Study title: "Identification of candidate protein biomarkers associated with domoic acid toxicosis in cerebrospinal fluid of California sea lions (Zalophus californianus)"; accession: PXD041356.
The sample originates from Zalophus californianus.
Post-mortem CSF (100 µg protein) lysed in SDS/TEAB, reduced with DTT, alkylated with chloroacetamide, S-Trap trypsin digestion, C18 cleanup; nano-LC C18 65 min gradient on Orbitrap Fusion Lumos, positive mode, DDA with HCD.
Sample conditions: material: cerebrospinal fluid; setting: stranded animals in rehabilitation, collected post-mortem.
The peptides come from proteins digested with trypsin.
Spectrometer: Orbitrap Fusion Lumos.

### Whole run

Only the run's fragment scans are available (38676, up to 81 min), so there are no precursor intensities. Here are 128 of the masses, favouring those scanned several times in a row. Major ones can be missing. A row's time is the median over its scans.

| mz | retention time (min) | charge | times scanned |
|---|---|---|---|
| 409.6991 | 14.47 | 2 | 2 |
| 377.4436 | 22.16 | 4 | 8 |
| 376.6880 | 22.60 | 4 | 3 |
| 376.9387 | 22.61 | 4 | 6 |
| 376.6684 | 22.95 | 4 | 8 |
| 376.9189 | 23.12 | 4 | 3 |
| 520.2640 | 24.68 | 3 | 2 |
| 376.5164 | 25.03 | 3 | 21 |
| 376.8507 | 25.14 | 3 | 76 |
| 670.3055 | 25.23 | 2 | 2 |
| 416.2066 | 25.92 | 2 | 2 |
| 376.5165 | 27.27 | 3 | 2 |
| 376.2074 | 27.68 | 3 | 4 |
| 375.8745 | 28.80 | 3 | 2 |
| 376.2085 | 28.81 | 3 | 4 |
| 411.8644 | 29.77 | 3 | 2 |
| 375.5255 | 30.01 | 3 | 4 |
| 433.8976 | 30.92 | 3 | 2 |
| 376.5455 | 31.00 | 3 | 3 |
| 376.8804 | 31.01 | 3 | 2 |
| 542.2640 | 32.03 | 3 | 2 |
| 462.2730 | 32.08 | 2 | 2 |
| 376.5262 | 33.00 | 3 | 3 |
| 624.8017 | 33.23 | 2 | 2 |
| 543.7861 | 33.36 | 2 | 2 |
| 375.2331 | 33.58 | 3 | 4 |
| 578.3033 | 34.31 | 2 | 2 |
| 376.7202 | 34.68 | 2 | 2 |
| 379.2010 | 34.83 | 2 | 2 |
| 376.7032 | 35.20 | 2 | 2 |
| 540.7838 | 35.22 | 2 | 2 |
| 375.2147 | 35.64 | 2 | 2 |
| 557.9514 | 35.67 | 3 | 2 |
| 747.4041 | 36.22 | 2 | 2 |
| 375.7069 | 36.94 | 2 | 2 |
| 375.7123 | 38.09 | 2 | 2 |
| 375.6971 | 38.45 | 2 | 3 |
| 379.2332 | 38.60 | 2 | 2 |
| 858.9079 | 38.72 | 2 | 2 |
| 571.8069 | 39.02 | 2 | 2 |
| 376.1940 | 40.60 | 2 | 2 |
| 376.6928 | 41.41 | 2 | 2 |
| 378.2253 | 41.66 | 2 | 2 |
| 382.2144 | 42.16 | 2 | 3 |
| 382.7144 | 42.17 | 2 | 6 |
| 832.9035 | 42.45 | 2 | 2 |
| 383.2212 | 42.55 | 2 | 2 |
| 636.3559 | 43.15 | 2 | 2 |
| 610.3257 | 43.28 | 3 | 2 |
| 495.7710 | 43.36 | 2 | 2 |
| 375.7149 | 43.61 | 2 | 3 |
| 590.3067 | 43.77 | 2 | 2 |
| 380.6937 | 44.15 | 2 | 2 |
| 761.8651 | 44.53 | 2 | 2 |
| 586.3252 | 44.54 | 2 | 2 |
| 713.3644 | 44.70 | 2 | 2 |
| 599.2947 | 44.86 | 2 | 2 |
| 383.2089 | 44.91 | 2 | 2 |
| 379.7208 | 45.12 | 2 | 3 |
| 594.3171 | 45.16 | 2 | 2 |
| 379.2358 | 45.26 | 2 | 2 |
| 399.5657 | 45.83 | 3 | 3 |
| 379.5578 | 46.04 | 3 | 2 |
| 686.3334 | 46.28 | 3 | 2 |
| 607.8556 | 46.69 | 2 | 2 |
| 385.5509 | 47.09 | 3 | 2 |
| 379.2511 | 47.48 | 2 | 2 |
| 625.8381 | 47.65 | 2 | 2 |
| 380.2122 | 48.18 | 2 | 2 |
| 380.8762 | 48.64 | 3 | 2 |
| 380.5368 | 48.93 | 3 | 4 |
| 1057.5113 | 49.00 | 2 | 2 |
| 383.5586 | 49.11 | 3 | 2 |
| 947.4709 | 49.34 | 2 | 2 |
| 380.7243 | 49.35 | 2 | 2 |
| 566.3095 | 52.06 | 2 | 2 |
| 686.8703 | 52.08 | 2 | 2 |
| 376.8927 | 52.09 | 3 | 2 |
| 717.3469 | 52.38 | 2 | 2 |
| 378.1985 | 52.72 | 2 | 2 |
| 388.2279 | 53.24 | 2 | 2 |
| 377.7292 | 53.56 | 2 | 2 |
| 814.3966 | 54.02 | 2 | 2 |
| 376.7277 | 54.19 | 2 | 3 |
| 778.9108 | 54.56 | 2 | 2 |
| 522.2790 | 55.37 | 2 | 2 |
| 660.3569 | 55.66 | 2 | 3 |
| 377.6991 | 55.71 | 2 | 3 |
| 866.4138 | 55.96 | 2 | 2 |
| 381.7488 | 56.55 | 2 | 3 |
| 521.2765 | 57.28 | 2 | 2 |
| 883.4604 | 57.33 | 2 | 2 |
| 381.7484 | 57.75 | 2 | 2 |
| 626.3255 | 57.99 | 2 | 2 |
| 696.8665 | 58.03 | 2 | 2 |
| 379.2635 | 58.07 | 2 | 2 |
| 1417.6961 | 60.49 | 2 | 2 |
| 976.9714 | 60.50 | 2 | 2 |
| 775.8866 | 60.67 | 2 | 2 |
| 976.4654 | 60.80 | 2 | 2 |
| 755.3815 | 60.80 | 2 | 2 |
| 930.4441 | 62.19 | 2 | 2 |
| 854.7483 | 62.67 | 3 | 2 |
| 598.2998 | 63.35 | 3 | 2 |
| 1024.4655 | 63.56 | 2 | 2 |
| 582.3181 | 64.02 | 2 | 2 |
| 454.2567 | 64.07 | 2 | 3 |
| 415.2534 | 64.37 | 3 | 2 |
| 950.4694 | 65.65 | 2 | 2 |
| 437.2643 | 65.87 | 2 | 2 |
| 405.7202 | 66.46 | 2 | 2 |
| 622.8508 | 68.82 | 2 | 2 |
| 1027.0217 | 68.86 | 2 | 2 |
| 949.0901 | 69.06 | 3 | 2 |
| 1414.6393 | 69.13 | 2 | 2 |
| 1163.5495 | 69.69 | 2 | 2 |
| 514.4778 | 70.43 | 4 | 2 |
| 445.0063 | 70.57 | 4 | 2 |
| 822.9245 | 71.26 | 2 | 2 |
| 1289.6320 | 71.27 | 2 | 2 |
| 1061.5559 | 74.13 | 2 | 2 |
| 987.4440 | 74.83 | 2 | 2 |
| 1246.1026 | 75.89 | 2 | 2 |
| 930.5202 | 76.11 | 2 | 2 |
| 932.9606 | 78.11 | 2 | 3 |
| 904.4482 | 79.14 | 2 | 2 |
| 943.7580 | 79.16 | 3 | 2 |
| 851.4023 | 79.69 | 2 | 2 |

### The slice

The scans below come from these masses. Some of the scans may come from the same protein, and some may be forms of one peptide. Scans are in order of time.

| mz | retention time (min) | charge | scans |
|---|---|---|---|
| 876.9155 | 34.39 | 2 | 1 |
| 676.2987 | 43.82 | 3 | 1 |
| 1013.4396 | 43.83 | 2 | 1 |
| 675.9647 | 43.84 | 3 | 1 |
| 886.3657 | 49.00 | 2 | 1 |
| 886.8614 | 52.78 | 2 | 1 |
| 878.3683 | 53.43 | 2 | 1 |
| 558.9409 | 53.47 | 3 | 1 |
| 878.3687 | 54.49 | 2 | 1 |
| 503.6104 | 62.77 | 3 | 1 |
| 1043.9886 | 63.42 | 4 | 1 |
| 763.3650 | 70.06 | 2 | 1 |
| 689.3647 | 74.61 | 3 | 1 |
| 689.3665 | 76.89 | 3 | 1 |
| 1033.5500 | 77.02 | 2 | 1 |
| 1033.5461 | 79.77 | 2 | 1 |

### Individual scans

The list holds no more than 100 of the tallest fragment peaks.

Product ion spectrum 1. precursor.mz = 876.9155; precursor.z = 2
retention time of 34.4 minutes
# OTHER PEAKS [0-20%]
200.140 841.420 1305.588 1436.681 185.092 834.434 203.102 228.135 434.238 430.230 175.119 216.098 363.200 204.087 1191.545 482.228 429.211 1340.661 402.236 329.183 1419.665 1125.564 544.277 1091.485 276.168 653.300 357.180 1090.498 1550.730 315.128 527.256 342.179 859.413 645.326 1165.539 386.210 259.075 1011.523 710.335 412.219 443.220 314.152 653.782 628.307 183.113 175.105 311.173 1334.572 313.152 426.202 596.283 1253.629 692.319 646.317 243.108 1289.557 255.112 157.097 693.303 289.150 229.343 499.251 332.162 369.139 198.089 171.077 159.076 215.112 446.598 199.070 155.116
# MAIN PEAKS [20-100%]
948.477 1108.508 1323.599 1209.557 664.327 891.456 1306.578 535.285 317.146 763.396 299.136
ID: TTNLNTC(cam)GGAVETASTR
Match confidence: very strong, 99%
From: Pantetheinase (LOC113927558, A0A6J2DS03)
Annotation: 159.076: int AS | 175.119: y1 | 185.092: b2-H2O | 198.089: int TN-H2O | 200.140: int NL-CO | 203.102: b2 | 216.098: int TN | 228.135: int NL | 276.168: y2 | 289.150: a3 | 299.136: b3-H2O | 311.173: int TNL-H2O | 317.146: b3 | 329.183: int TNL | 342.179: int NLN | 357.180: int GAVE | 363.200: y3 | 402.236: a4 | 412.219: b4-H2O | 430.230: b4 | 434.238: y4 | 535.285: y5 | 544.277: b5 | 645.326: b6 | 646.317: y6-H2O | 653.300: y13-H2O^2+ | 664.327: y6 | 710.335: y14-NH3^2+ | 763.396: y7 | 834.434: y8 | 891.456: y9 | 948.477: y10 | 1090.498: y11-H2O | 1091.485: y11-NH3 | 1108.508: y11 | 1191.545: y12-H2O | 1209.557: y12 | 1305.588: y13-H2O | 1306.578: y13-NH3 | 1323.599: y13 | 1419.665: y14-NH3 | 1436.681: y14 | 1550.730: y15

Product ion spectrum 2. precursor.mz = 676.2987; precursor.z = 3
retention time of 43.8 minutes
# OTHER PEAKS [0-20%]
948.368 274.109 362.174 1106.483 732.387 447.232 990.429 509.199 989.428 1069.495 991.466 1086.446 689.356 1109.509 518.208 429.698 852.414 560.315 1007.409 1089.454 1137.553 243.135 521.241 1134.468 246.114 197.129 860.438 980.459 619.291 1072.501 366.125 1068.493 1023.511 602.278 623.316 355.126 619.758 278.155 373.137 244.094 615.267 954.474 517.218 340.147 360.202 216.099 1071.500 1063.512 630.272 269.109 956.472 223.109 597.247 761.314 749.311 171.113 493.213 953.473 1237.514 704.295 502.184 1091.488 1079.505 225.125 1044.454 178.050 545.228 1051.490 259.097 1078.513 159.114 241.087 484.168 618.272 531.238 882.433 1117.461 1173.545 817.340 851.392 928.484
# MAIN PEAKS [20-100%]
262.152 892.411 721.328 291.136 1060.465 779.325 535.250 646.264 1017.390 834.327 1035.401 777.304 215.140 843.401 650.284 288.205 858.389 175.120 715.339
ID: NRDMEMGNSVIEENEMK via the M+1 peak
Match confidence: very strong, 99%
From: Amino acid transporter (SLC1A3, A0A6J2E3W9)
Annotation: 278.155: y2 | 355.126: int EEN-H2O | 373.137: int EEN | 502.184: int EENE | 509.199: b9-H2O^2+ | 517.218: b4 | 518.208: b9^2+ | 521.241: y4 | 618.272: a5 | 646.264: b5 | 650.284: y5 | 749.311: a6 | 761.314: y6-H2O | 777.304: b6 | 779.325: y6 | 834.327: b7 | 892.411: y7 | 948.368: b8 | 1007.409: a9 | 1017.390: b9-H2O | 1035.401: b9 | 1078.513: y9 | 1106.483: a10 | 1134.468: b10

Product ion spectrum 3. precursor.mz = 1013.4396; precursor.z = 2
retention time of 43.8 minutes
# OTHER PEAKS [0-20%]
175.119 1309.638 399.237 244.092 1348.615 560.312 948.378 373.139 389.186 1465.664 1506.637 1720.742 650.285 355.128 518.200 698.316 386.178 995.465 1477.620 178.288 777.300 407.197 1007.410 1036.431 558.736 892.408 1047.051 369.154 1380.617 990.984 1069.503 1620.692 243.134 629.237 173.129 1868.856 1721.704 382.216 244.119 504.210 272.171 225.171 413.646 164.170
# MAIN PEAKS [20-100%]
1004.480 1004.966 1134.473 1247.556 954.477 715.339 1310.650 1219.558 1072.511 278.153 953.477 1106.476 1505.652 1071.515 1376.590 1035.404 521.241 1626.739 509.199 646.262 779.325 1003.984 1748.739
ID: NRDMEMGNSVIEENEMK
Match confidence: very strong, 99%
From: Amino acid transporter (SLC1A3, A0A6J2E3W9)
Annotation: 278.153: y2 | 355.128: int EEN-H2O | 369.154: b3-NH3 | 373.139: int EEN | 386.178: b3 | 389.186: y3-H2O | 407.197: y3 | 504.210: y4-NH3 | 509.199: b9-H2O^2+ | 518.200: b9^2+ | 521.241: y4 | 558.736: b10-H2O^2+ | 629.237: b5-NH3 | 646.262: b5 | 650.285: y5 | 777.300: b6 | 779.325: y6 | 892.408: y7 | 948.378: b8 | 1007.410: a9 | 1035.404: b9 | 1106.476: a10 | 1134.473: b10 | 1219.558: a11 | 1247.556: b11 | 1376.590: b12 | 1380.617: y12 | 1505.652: b13 | 1720.742: a15 | 1748.739: b15
Looks chimeric with: RIEGSGDQIDTYELSGGAR [z=2] - 175.119: y1 | 399.237: b3 | 560.312: y6 | 715.339: b7 | 953.477: y9 | 1071.515: b10 | 1309.638: y12

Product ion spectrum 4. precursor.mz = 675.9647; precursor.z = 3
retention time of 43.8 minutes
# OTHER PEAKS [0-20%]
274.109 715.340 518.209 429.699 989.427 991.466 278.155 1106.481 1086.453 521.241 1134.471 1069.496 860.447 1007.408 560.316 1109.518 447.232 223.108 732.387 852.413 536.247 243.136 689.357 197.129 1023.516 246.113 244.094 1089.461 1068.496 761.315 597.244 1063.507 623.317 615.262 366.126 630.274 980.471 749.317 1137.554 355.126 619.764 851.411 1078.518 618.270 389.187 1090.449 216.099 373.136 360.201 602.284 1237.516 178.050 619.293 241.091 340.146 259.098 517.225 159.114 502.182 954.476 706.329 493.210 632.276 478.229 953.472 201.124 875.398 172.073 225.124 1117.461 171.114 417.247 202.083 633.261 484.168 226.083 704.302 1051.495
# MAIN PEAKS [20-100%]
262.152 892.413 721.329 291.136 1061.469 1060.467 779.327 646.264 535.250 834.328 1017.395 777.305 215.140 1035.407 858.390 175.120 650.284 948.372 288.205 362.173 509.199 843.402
Same neutral mass as scan 3, at another charge and at about the same time. Recurring here: that scan's b9, b9^2+, b10, y2, y4, y5, y6 and y7.
ID: NRDMEMGNSVIEENEMK
Match confidence: very strong, 99%
From: Amino acid transporter (SLC1A3, A0A6J2E3W9)
Annotation: 278.155: y2 | 355.126: int EEN-H2O | 373.136: int EEN | 389.187: y3-H2O | 502.182: int EENE | 509.199: b9-H2O^2+ | 517.225: b4 | 518.209: b9^2+ | 521.241: y4 | 618.270: a5 | 632.276: y5-H2O | 633.261: y5-NH3 | 646.264: b5 | 650.284: y5 | 761.315: y6-H2O | 777.305: b6 | 779.327: y6 | 834.328: b7 | 892.413: y7 | 948.372: b8 | 1007.408: a9 | 1017.395: b9-H2O | 1035.407: b9 | 1078.518: y9 | 1106.481: a10 | 1134.471: b10
Looks chimeric with: RIEGSGDQIDTYELSGGAR [z=3] - 175.120: y1 | 360.201: y4 | 447.232: y5 | 560.316: y6 | 689.357: y7 | 715.340: b7 | 843.402: b8 | 953.472: y9 | 1068.496: y10

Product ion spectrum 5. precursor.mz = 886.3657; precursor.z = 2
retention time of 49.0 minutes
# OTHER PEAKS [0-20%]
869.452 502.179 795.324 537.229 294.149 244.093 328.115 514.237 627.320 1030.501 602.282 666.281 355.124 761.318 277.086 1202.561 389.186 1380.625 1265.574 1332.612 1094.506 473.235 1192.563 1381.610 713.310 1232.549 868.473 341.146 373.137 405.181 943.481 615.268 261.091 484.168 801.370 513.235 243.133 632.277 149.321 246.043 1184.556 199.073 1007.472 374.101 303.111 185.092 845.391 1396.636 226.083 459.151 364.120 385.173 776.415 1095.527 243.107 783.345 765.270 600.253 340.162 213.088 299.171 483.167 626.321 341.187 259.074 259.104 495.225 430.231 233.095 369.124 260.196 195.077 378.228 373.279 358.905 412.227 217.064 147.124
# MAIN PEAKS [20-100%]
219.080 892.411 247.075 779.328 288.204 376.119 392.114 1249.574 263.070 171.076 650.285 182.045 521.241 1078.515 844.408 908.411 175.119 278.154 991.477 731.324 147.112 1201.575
Compared with scan 3, this peptide measures about 254.15 Da lighter. Recurring here: that scan's y2, y4, y5, y6, y7 and y12. Moved by the same mass: that scan's b5 to 392.114 (b3 here).
ID: DM(ox)EMGNSVIEENEMK
Match confidence: very strong, 99%
From: Amino acid transporter (SLC1A3, A0A6J2E3W9)
Annotation: 147.112: y1 | 199.073: b2-CH4SO | 259.104: int GNS | 263.070: b2 | 278.154: y2 | 303.111: int MGN | 328.115: b3-CH4SO | 355.124: int EEN-H2O | 364.120: a3 | 373.137: int EEN | 374.101: b3-H2O | 389.186: y3-H2O | 392.114: b3 | 502.179: int EENE | 521.241: y4 | 632.277: y5-H2O | 650.285: y5 | 761.318: y6-H2O | 779.328: y6 | 892.411: y7 | 991.477: y8 | 1078.515: y9 | 1192.563: y10 | 1232.549: y11-NH3 | 1249.574: y11 | 1380.625: y12

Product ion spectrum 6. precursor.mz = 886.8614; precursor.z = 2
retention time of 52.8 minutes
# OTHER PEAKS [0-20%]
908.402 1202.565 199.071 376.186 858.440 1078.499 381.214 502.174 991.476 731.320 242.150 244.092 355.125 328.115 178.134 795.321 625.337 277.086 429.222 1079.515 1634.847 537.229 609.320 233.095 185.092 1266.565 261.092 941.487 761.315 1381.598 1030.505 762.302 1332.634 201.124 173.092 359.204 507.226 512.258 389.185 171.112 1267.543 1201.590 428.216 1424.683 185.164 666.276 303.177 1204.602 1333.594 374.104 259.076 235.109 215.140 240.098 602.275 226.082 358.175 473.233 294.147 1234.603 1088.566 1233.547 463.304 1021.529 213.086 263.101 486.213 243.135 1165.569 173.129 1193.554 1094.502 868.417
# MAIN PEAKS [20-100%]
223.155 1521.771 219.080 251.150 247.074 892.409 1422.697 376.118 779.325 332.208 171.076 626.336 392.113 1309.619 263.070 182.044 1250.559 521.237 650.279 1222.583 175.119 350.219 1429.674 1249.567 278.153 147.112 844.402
Relative to scan 5, this peptide measures about 0.99 Da heavier. Recurring here: that scan's y1, y2, y4, y5, y6, y7, y8 and y9. Moved by the same mass: scan 5's y11 to 1250.559, y12 to 1381.598.
ID: DM(ox)EMGN(deam)SVIEENEMK
Match confidence: strong, 95%
From: Amino acid transporter (SLC1A3, A0A6J2E3W9)
Annotation: 147.112: y1 | 199.071: b2-CH4SO | 263.070: b2 | 278.153: y2 | 328.115: b3-CH4SO | 374.104: b3-H2O | 389.185: y3-H2O | 392.113: b3 | 521.237: y4 | 650.279: y5 | 761.315: y6-H2O | 762.302: y6-NH3 | 779.325: y6 | 892.409: y7 | 991.476: y8 | 1078.499: y9 | 1250.559: y11 | 1381.598: y12

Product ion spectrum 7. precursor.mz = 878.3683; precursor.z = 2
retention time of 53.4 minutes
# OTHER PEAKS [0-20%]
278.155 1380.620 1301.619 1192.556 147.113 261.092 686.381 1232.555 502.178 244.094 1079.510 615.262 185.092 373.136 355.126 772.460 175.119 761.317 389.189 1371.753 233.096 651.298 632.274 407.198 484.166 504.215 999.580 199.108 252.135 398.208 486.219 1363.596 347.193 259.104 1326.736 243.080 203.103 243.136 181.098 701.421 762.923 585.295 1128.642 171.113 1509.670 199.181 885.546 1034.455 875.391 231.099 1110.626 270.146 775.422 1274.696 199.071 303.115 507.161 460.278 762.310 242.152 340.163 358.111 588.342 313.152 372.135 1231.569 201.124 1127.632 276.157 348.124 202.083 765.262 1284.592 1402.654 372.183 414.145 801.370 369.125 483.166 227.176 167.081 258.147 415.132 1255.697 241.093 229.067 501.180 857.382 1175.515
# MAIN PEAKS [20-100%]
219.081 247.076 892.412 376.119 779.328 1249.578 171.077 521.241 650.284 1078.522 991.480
Against scan 5, this peptide measures about 15.99 Da lighter. Shared peaks include that scan's y5, y6, y7, y8, y9, y10, y11 and y12. Moved by the same mass: that scan's b2 to 247.076, b3 to 376.119.
ID: DMEMGNSVIEENEMK
Match confidence: very strong, 99%
From: Amino acid transporter (SLC1A3, A0A6J2E3W9)
Annotation: 147.113: y1 | 202.083: int NS | 219.081: a2 | 229.067: b2-H2O | 233.096: int ME-CO | 241.093: int GNS-H2O | 243.080: int ME-H2O | 243.136: int IE | 244.094: int EN | 247.076: b2 | 259.104: int GNS | 261.092: int ME | 278.155: y2 | 303.115: int MGN | 348.124: a3 | 355.126: int EEN-H2O | 358.111: b3-H2O | 373.136: int EEN | 376.119: b3 | 389.189: y3-H2O | 407.198: y3 | 486.219: int IEEN | 502.178: int EENE | 504.215: y4-NH3 | 507.161: b4 | 521.241: y4 | 632.274: y5-H2O | 650.284: y5 | 761.317: y6-H2O | 765.262: b7 | 779.328: y6 | 875.391: y7-NH3 | 892.412: y7 | 991.480: y8 | 1078.522: y9 | 1192.556: y10 | 1231.569: y11-H2O | 1232.555: y11-NH3 | 1249.578: y11 | 1363.596: y12-NH3 | 1380.620: y12 | 1509.670: y13

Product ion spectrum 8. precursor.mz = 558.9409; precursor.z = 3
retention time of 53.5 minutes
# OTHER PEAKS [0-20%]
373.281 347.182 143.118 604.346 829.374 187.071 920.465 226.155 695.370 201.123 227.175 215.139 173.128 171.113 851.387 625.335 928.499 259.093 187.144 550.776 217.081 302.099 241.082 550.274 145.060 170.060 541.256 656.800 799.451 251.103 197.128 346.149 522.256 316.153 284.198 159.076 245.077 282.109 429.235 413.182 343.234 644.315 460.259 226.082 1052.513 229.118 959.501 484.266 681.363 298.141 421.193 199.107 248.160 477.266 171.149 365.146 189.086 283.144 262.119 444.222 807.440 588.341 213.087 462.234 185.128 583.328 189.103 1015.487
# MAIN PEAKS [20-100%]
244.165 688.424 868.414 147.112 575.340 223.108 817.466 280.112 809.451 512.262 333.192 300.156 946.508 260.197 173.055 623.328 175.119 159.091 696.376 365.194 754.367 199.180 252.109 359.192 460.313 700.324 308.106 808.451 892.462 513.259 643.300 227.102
ID: HNLFMGENQFNVPK
Match confidence: very strong, 99%
From: Pantetheinase (LOC113927558, A0A6J2DS03)
Annotation: 147.112: y1 | 226.155: y2-H2O | 244.165: y2 | 252.109: b2 | 343.234: y3 | 347.182: b3-H2O | 365.194: b3 | 484.266: a4 | 512.262: b4 | 604.346: y5 | 643.300: b5 | 700.324: b6 | 829.374: b7 | 1015.487: y9-NH3
Looks chimeric with: GDEELDSLIK [z=2] - 173.055: b2 | 260.197: y2 | 302.099: b3 | 373.281: y3 | 460.313: y4 | 575.340: y5 | 688.424: y6 | 817.466: y7 | 946.508: y8

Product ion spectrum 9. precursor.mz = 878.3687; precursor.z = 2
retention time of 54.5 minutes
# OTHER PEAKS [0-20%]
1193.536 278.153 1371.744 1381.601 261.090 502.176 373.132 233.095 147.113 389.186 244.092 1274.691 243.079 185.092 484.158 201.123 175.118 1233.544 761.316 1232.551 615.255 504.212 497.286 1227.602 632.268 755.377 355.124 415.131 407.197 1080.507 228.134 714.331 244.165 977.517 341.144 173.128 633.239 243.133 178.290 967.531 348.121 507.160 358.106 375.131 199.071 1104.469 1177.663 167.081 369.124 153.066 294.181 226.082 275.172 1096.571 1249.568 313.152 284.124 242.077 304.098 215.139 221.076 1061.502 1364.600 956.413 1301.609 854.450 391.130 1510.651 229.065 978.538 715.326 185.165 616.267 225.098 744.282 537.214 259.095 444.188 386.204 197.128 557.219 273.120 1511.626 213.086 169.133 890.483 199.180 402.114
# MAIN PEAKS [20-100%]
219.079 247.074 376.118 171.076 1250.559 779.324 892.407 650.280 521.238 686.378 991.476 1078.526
The same precursor as scan 7. Shared peaks include scan 7's y2, y3, y4, y5, y6, y7, y8 and y11.
ID: DMEMGNSVIEENEMK
Match confidence: very strong, 99%
From: Amino acid transporter (SLC1A3, A0A6J2E3W9)
Annotation: 147.113: y1 | 215.139: int IE-CO | 219.079: a2 | 226.082: int EN-H2O | 229.065: b2-H2O | 233.095: int ME-CO | 243.079: int ME-H2O | 243.133: int IE | 244.092: int EN | 247.074: b2 | 261.090: int ME | 278.153: y2 | 348.121: a3 | 355.124: int EEN-H2O | 358.106: b3-H2O | 373.132: int EEN | 375.131: int NEM | 376.118: b3 | 389.186: y3-H2O | 407.197: y3 | 502.176: int EENE | 504.212: y4-NH3 | 507.160: b4 | 521.238: y4 | 632.268: y5-H2O | 650.280: y5 | 761.316: y6-H2O | 779.324: y6 | 892.407: y7 | 991.476: y8 | 1232.551: y11-NH3 | 1233.544: y11-NH3 isotope | 1249.568: y11

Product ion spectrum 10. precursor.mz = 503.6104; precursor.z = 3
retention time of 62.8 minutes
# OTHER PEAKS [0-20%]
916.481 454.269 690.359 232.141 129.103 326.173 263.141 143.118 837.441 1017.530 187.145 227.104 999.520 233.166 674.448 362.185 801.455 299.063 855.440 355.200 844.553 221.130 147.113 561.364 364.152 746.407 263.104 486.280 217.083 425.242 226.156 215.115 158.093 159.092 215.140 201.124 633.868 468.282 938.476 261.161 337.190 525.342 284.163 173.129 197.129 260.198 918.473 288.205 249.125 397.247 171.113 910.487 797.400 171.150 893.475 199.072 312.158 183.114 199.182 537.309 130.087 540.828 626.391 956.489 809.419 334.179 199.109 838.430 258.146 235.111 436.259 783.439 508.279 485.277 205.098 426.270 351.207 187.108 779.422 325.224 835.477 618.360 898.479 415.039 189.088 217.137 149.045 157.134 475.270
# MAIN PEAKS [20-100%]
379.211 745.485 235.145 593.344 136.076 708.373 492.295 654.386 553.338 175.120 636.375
ID: KPEVVTFDTIFGR
Match confidence: very strong, 99%
From: Pantetheinase (LOC113927558, A0A6J2DS03)
Annotation: 158.093: y1-NH3 | 173.129: int VT-CO | 175.120: y1 | 183.114: int VT-H2O | 187.145: int TI-CO | 189.088: int DT-CO | 197.129: int TI-H2O | 199.072: int DT-H2O | 199.109: int PE-CO | 201.124: int VT | 205.098: int FG | 215.115: y2-NH3 | 215.140: int TI | 217.083: int DT | 221.130: int TF-CO | 226.156: b2 | 227.104: int PE | 232.141: y2 | 233.166: int IF-CO | 249.125: int TF | 261.161: int IF | 263.104: int FD | 326.173: int PEV | 337.190: b3-H2O | 355.200: b3 | 362.185: y3-NH3 | 364.152: int TFD | 379.211: y3 | 425.242: int PEVV | 426.270: a4 | 436.259: b4-H2O | 454.269: b4 | 475.270: y4-NH3 | 492.295: y4 | 525.342: a5 | 553.338: b5 | 593.344: y5 | 626.391: a6 | 636.375: b6-H2O | 654.386: b6 | 690.359: y6-H2O | 708.373: y6 | 783.439: b7-H2O | 801.455: b7 | 855.440: y7 | 898.479: b8-H2O | 916.481: b8 | 938.476: y8-H2O | 956.489: y8 | 999.520: b9-H2O | 1017.530: b9
Looks chimeric with: YVALTSLLK [z=2] - 147.113: y1 | 260.198: y2 | 263.141: b2 | 334.179: b3 | 561.364: y5 | 674.448: y6 | 745.485: y7 | 844.553: y8

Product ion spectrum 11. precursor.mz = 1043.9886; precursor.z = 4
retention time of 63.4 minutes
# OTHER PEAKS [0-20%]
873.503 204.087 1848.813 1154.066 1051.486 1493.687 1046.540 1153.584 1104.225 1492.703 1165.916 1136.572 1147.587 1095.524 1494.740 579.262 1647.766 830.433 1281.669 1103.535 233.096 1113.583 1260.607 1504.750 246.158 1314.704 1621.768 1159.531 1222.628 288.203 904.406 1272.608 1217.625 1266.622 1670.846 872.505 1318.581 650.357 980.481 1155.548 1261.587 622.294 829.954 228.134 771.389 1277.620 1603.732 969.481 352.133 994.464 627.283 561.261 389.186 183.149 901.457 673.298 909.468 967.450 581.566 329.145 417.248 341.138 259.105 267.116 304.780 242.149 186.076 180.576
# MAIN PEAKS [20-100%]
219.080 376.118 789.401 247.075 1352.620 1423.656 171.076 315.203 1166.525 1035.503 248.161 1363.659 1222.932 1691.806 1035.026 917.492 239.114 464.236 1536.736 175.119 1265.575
ID: DMEMGN(deam)SVIEENEMKKPYQLIAQESETEKPIDSETK via the M+1 peak
Match confidence: weak, 45%
Not ruled out: DMEMGNSVIEEN(deam)EMKKPYQLIAQESETEKPIDSETK via the M+1 peak - weak, 40%; DMEMGNSVIEENEMKKPYQLIAQESETEKPIDSETK via the M+2 peak - very weak, 5%
A deamidated peptide is hard to tell from a heavier isotope of the unmodified one.
From: Amino acid transporter (SLC1A3, A0A6J2E3W9)
Annotation, taking the likeliest candidate: 219.080: a2 | 247.075: b2 | 248.161: y2 | 329.145: int AQE | 376.118: b3 | 389.186: int EMK | 464.236: y4 | 579.262: y5 | 771.389: y7-H2O | 789.401: y7 | 917.492: y8 | 1046.540: y9 | 1147.587: y10 | 1153.584: y20^2+ | 1217.625: y21^2+ | 1281.669: y22^2+ | 1363.659: y12 | 1492.703: y13 | 1603.732: y14-NH3 | 1691.806: y15

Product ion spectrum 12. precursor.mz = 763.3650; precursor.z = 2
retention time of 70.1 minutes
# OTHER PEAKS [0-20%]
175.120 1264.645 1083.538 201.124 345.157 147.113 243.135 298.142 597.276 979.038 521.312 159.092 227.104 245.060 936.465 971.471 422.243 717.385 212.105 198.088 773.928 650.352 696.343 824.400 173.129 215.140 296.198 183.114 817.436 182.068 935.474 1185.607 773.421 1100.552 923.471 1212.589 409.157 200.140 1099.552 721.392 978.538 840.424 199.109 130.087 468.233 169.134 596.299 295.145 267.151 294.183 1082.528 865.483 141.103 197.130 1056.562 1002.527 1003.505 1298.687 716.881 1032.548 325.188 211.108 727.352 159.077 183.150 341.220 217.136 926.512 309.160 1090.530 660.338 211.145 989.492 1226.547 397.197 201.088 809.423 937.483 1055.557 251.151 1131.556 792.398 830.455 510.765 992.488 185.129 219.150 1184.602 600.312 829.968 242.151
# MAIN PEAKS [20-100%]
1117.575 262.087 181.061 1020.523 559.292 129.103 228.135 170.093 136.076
ID: NM(ox)FPPNLVEACFK
Match confidence: very strong, 99%
From: Amino acid transporter (SLC1A3, A0A6J2E3W9)
Annotation: 129.103: y1-H2O | 130.087: y1-NH3 | 147.113: y1 | 198.088: b2-CH4SO | 245.060: b2-NH3 | 262.087: b2 | 294.183: y2 | 309.160: int PPN | 325.188: int PNL | 345.157: b3-CH4SO | 397.197: y3 | 409.157: b3 | 422.243: int PPNL | 468.233: y4 | 510.765: y9^2+ | 521.312: int PPNLV | 559.292: y10^2+ | 597.276: y5 | 650.352: int PPNLVE | 696.343: y6 | 792.398: y7-NH3 | 809.423: y7 | 923.471: y8 | 1003.505: y9-NH3 | 1020.523: y9 | 1100.552: y10-NH3 | 1117.575: y10 | 1264.645: y11

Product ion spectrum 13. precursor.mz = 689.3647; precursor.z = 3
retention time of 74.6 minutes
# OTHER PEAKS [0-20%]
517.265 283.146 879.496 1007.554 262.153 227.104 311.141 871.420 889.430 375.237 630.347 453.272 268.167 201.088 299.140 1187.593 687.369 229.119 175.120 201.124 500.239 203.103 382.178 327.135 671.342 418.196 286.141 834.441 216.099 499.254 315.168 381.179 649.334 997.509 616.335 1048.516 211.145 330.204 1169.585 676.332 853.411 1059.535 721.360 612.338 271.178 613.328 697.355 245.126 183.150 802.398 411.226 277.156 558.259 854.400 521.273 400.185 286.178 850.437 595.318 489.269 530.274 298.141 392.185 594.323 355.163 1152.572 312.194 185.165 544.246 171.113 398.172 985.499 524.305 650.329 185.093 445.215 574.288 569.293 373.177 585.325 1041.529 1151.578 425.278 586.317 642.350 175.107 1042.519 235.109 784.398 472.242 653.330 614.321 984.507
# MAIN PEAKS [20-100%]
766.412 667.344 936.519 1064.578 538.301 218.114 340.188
ID: TTTNVLGDSLGAGIVEYLSR
Match confidence: very strong, 99%
From: Amino acid transporter (SLC1A3, A0A6J2E3W9)
Annotation: 171.113: int LG | 175.107: a2 | 175.120: y1 | 185.093: b2-H2O | 201.124: int SL | 203.103: b2 | 216.099: int TN | 229.119: int VE | 245.126: y2-NH3 | 262.153: y2 | 277.156: int YL | 286.141: b3-H2O | 315.168: int TNV | 375.237: y3 | 392.185: int VEY | 400.185: b4-H2O | 418.196: b4 | 489.269: a5 | 499.254: b5-H2O | 500.239: b5-NH3 | 517.265: b5 | 521.273: y4-NH3 | 538.301: y4 | 612.338: b6-H2O | 613.328: b6-NH3 | 630.347: b6 | 649.334: y5-H2O | 667.344: y5 | 687.369: b7 | 766.412: y6 | 802.398: b8 | 871.420: b9-H2O | 879.496: y7 | 889.430: b9 | 936.519: y8 | 984.507: b10-H2O | 1007.554: y9 | 1041.529: b11-H2O | 1042.519: b11-NH3 | 1059.535: b11 | 1064.578: y10 | 1169.585: b13-H2O | 1187.593: b13

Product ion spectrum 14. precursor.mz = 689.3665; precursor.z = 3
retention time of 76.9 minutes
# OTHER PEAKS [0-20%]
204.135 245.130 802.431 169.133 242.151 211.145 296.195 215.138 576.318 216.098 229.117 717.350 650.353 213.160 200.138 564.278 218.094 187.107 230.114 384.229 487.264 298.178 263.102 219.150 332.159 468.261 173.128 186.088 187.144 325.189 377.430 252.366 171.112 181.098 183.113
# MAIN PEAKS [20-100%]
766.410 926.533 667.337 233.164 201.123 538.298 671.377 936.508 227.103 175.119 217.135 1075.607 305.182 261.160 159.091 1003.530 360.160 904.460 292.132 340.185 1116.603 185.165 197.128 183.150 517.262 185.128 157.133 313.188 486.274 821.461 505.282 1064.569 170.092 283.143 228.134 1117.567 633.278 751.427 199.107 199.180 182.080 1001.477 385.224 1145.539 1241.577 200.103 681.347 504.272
The same precursor as scan 13, but 2 min later. The peaks in common include that scan's b5, y1, y4, y5, y6, y8 and y10.
ID: TTTNVLGDSLGAGIVEYLSR
Match confidence: strong, 90%
From: Amino acid transporter (SLC1A3, A0A6J2E3W9)
Annotation: 175.119: y1 | 504.272: y9^2+ | 517.262: b5 | 538.298: y4 | 667.337: y5 | 681.347: y13-H2O^2+ | 766.410: y6 | 936.508: y8 | 1064.569: y10

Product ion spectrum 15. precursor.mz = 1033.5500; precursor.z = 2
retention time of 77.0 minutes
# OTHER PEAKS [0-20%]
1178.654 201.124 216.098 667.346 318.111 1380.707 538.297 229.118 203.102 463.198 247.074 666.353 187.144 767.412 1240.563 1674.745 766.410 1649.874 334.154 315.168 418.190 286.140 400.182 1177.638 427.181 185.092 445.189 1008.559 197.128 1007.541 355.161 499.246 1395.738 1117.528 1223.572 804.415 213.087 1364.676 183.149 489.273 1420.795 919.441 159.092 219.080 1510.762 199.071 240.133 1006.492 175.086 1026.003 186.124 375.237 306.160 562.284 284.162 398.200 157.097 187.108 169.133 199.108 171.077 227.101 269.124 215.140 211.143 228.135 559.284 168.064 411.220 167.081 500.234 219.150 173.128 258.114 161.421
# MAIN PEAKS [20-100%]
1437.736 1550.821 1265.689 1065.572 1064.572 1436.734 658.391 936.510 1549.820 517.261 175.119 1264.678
The same neutral mass as scan 14, in a different charge state and at about the same time. Shared peaks include scan 14's b5, y1, y4, y5, y6, y8 and y10.
ID: TTTNVLGDSLGAGIVEYLSR
Match confidence: very strong, 99%
From: Amino acid transporter (SLC1A3, A0A6J2E3W9)
Annotation: 175.119: y1 | 185.092: b2-H2O | 203.102: b2 | 286.140: b3-H2O | 315.168: int TNV | 375.237: y3 | 400.182: b4-H2O | 418.190: b4 | 499.246: b5-H2O | 500.234: b5-NH3 | 517.261: b5 | 538.297: y4 | 667.346: y5 | 766.410: y6 | 936.510: y8 | 1007.541: y9 | 1064.572: y10 | 1065.572: y10 isotope | 1264.678: y12 | 1436.734: y14 | 1510.762: b16-H2O | 1549.820: y15

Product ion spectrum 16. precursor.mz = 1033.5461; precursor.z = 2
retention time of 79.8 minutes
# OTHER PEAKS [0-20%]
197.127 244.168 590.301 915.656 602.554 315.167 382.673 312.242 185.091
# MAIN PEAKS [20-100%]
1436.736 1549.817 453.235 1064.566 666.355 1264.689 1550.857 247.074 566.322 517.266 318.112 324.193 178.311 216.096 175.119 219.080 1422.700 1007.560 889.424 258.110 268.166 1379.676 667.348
Same neutral mass as scan 14, in a different charge state, but 3 min later. Shared peaks include that scan's b5, y1, y5 and y10.
ID: TTTNVLGDSLGAGIVEYLSR
Match confidence: strong, 90%
From: Amino acid transporter (SLC1A3, A0A6J2E3W9)
Annotation: 175.119: y1 | 185.091: b2-H2O | 216.096: int TN | 315.167: int TNV | 517.266: b5 | 667.348: y5 | 889.424: b9 | 1007.560: y9 | 1064.566: y10 | 1264.689: y12 | 1436.736: y14 | 1549.817: y15

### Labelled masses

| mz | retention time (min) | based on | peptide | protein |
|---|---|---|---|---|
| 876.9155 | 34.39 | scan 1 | TTNLNTC(cam)GGAVETASTR | Pantetheinase (A0A6J2DS03) |
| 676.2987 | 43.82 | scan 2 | NRDMEMGNSVIEENEMK via the M+1 peak | SLC1A3 |
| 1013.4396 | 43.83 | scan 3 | NRDMEMGNSVIEENEMK | SLC1A3 |
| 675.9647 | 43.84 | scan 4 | NRDMEMGNSVIEENEMK | SLC1A3 |
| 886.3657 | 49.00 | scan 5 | DM(ox)EMGNSVIEENEMK | SLC1A3 |
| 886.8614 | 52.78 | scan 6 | DM(ox)EMGN(deam)SVIEENEMK | SLC1A3 |
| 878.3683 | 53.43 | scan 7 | DMEMGNSVIEENEMK | SLC1A3 |
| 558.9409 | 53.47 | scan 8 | HNLFMGENQFNVPK | Pantetheinase (A0A6J2DS03) |
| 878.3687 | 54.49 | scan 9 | DMEMGNSVIEENEMK | SLC1A3 |
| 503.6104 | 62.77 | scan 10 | KPEVVTFDTIFGR | Pantetheinase (A0A6J2DS03) |
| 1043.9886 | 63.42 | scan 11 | DMEMGN(deam)SVIEENEMKKPYQLIAQESETEKPIDSETK via the M+1 peak (uncertain) | SLC1A3 |
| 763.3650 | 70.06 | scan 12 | NM(ox)FPPNLVEACFK | SLC1A3 |
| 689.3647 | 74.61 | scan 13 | TTTNVLGDSLGAGIVEYLSR | SLC1A3 |
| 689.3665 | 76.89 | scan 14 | TTTNVLGDSLGAGIVEYLSR | SLC1A3 |
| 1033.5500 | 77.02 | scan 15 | TTTNVLGDSLGAGIVEYLSR | SLC1A3 |
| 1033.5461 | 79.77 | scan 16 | TTTNVLGDSLGAGIVEYLSR | SLC1A3 |

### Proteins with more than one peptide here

- Scans 1, 8 and 10: 3 peptides of Pantetheinase (LOC113927558, A0A6J2DS03). These scans cover residues 180-206 and 405-421 of its 494 residues.
- Scans 2, 3, 4, 5, 6, 7, 9, 11, 12, 13, 14, 15 and 16: 5 peptides of Amino acid transporter (SLC1A3, A0A6J2E3W9). These scans cover residues 176-188, 480-499 and 504-541 of its 542 residues.